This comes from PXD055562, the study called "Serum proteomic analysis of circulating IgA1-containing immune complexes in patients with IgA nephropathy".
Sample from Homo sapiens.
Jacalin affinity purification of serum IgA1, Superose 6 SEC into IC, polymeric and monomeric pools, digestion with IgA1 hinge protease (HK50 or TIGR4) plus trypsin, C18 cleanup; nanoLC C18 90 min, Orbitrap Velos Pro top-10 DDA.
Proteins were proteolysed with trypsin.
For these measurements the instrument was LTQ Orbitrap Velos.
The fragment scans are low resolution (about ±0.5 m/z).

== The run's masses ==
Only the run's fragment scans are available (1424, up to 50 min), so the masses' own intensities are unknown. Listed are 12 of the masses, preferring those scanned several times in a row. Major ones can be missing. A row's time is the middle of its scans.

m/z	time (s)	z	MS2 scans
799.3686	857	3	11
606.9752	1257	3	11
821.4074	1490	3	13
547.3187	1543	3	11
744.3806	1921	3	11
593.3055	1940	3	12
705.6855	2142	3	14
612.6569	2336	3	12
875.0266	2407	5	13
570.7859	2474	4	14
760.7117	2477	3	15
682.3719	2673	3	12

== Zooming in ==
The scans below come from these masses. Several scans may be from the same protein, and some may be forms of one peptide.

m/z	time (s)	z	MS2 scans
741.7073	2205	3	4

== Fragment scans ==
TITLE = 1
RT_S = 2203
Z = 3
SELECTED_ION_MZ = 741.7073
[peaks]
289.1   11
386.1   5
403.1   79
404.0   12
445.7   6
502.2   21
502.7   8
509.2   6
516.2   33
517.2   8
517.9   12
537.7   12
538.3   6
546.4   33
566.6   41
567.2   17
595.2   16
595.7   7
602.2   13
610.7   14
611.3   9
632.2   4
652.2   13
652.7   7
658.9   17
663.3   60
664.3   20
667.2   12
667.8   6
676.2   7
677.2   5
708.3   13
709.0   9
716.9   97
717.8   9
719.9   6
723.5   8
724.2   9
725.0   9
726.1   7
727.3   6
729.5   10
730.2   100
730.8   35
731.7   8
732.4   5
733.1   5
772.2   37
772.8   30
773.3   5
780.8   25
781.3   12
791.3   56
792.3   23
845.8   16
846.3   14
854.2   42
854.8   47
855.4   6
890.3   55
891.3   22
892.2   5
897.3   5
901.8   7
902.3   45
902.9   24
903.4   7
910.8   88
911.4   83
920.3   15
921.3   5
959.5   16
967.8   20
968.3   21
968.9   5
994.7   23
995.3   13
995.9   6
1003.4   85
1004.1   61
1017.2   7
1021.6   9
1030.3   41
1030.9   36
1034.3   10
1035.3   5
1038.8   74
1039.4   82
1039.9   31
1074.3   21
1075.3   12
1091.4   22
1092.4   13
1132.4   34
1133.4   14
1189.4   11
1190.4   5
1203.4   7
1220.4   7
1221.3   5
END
Explained peaks: 716.9 b12++; 910.8 b15++; 1003.4 y8; 403.1 y3; 791.3 y6; 890.3 y7; 566.6 y9++; 1132.4 y9; 546.4 b9++; 792.3 y6 13C; 1091.4 b9; 891.3 y7 13C; 502.2 y8++; 1074.3 b9-NH3; 610.7 b10++; 1133.4 y9 13C; 1092.4 b9 13C; 667.2 b11++; 404.0 y3 13C; 1075.3 b9-NH3 13C; 901.8 b15-H2O++; 1220.4 b10; 1203.4 b10-NH3; 445.7 y7++; 386.1 y3-NH3; 1221.3 b10 13C
Candidate: SPRFCQFPQEIVLQM[Oxidation]VER
Probability correct: 85%
Protein: Centrosomal protein of 104 kDa (CEP104, O60308)

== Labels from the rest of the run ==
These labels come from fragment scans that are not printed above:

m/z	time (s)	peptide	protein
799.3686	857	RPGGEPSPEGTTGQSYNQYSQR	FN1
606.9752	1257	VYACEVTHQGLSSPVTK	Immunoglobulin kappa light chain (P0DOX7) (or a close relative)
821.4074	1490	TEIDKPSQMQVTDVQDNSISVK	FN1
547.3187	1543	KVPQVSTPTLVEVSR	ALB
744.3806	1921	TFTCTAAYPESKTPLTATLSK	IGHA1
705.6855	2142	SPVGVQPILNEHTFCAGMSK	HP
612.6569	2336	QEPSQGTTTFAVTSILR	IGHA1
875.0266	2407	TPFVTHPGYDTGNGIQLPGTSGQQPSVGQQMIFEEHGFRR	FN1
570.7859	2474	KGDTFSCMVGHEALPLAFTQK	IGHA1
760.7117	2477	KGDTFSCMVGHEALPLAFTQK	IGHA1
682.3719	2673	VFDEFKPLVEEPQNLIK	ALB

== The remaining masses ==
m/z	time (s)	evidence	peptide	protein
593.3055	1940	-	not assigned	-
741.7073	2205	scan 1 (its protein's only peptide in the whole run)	SPRFCQFPQEIVLQM[Oxidation]VER	CEP104 (rests on one peptide)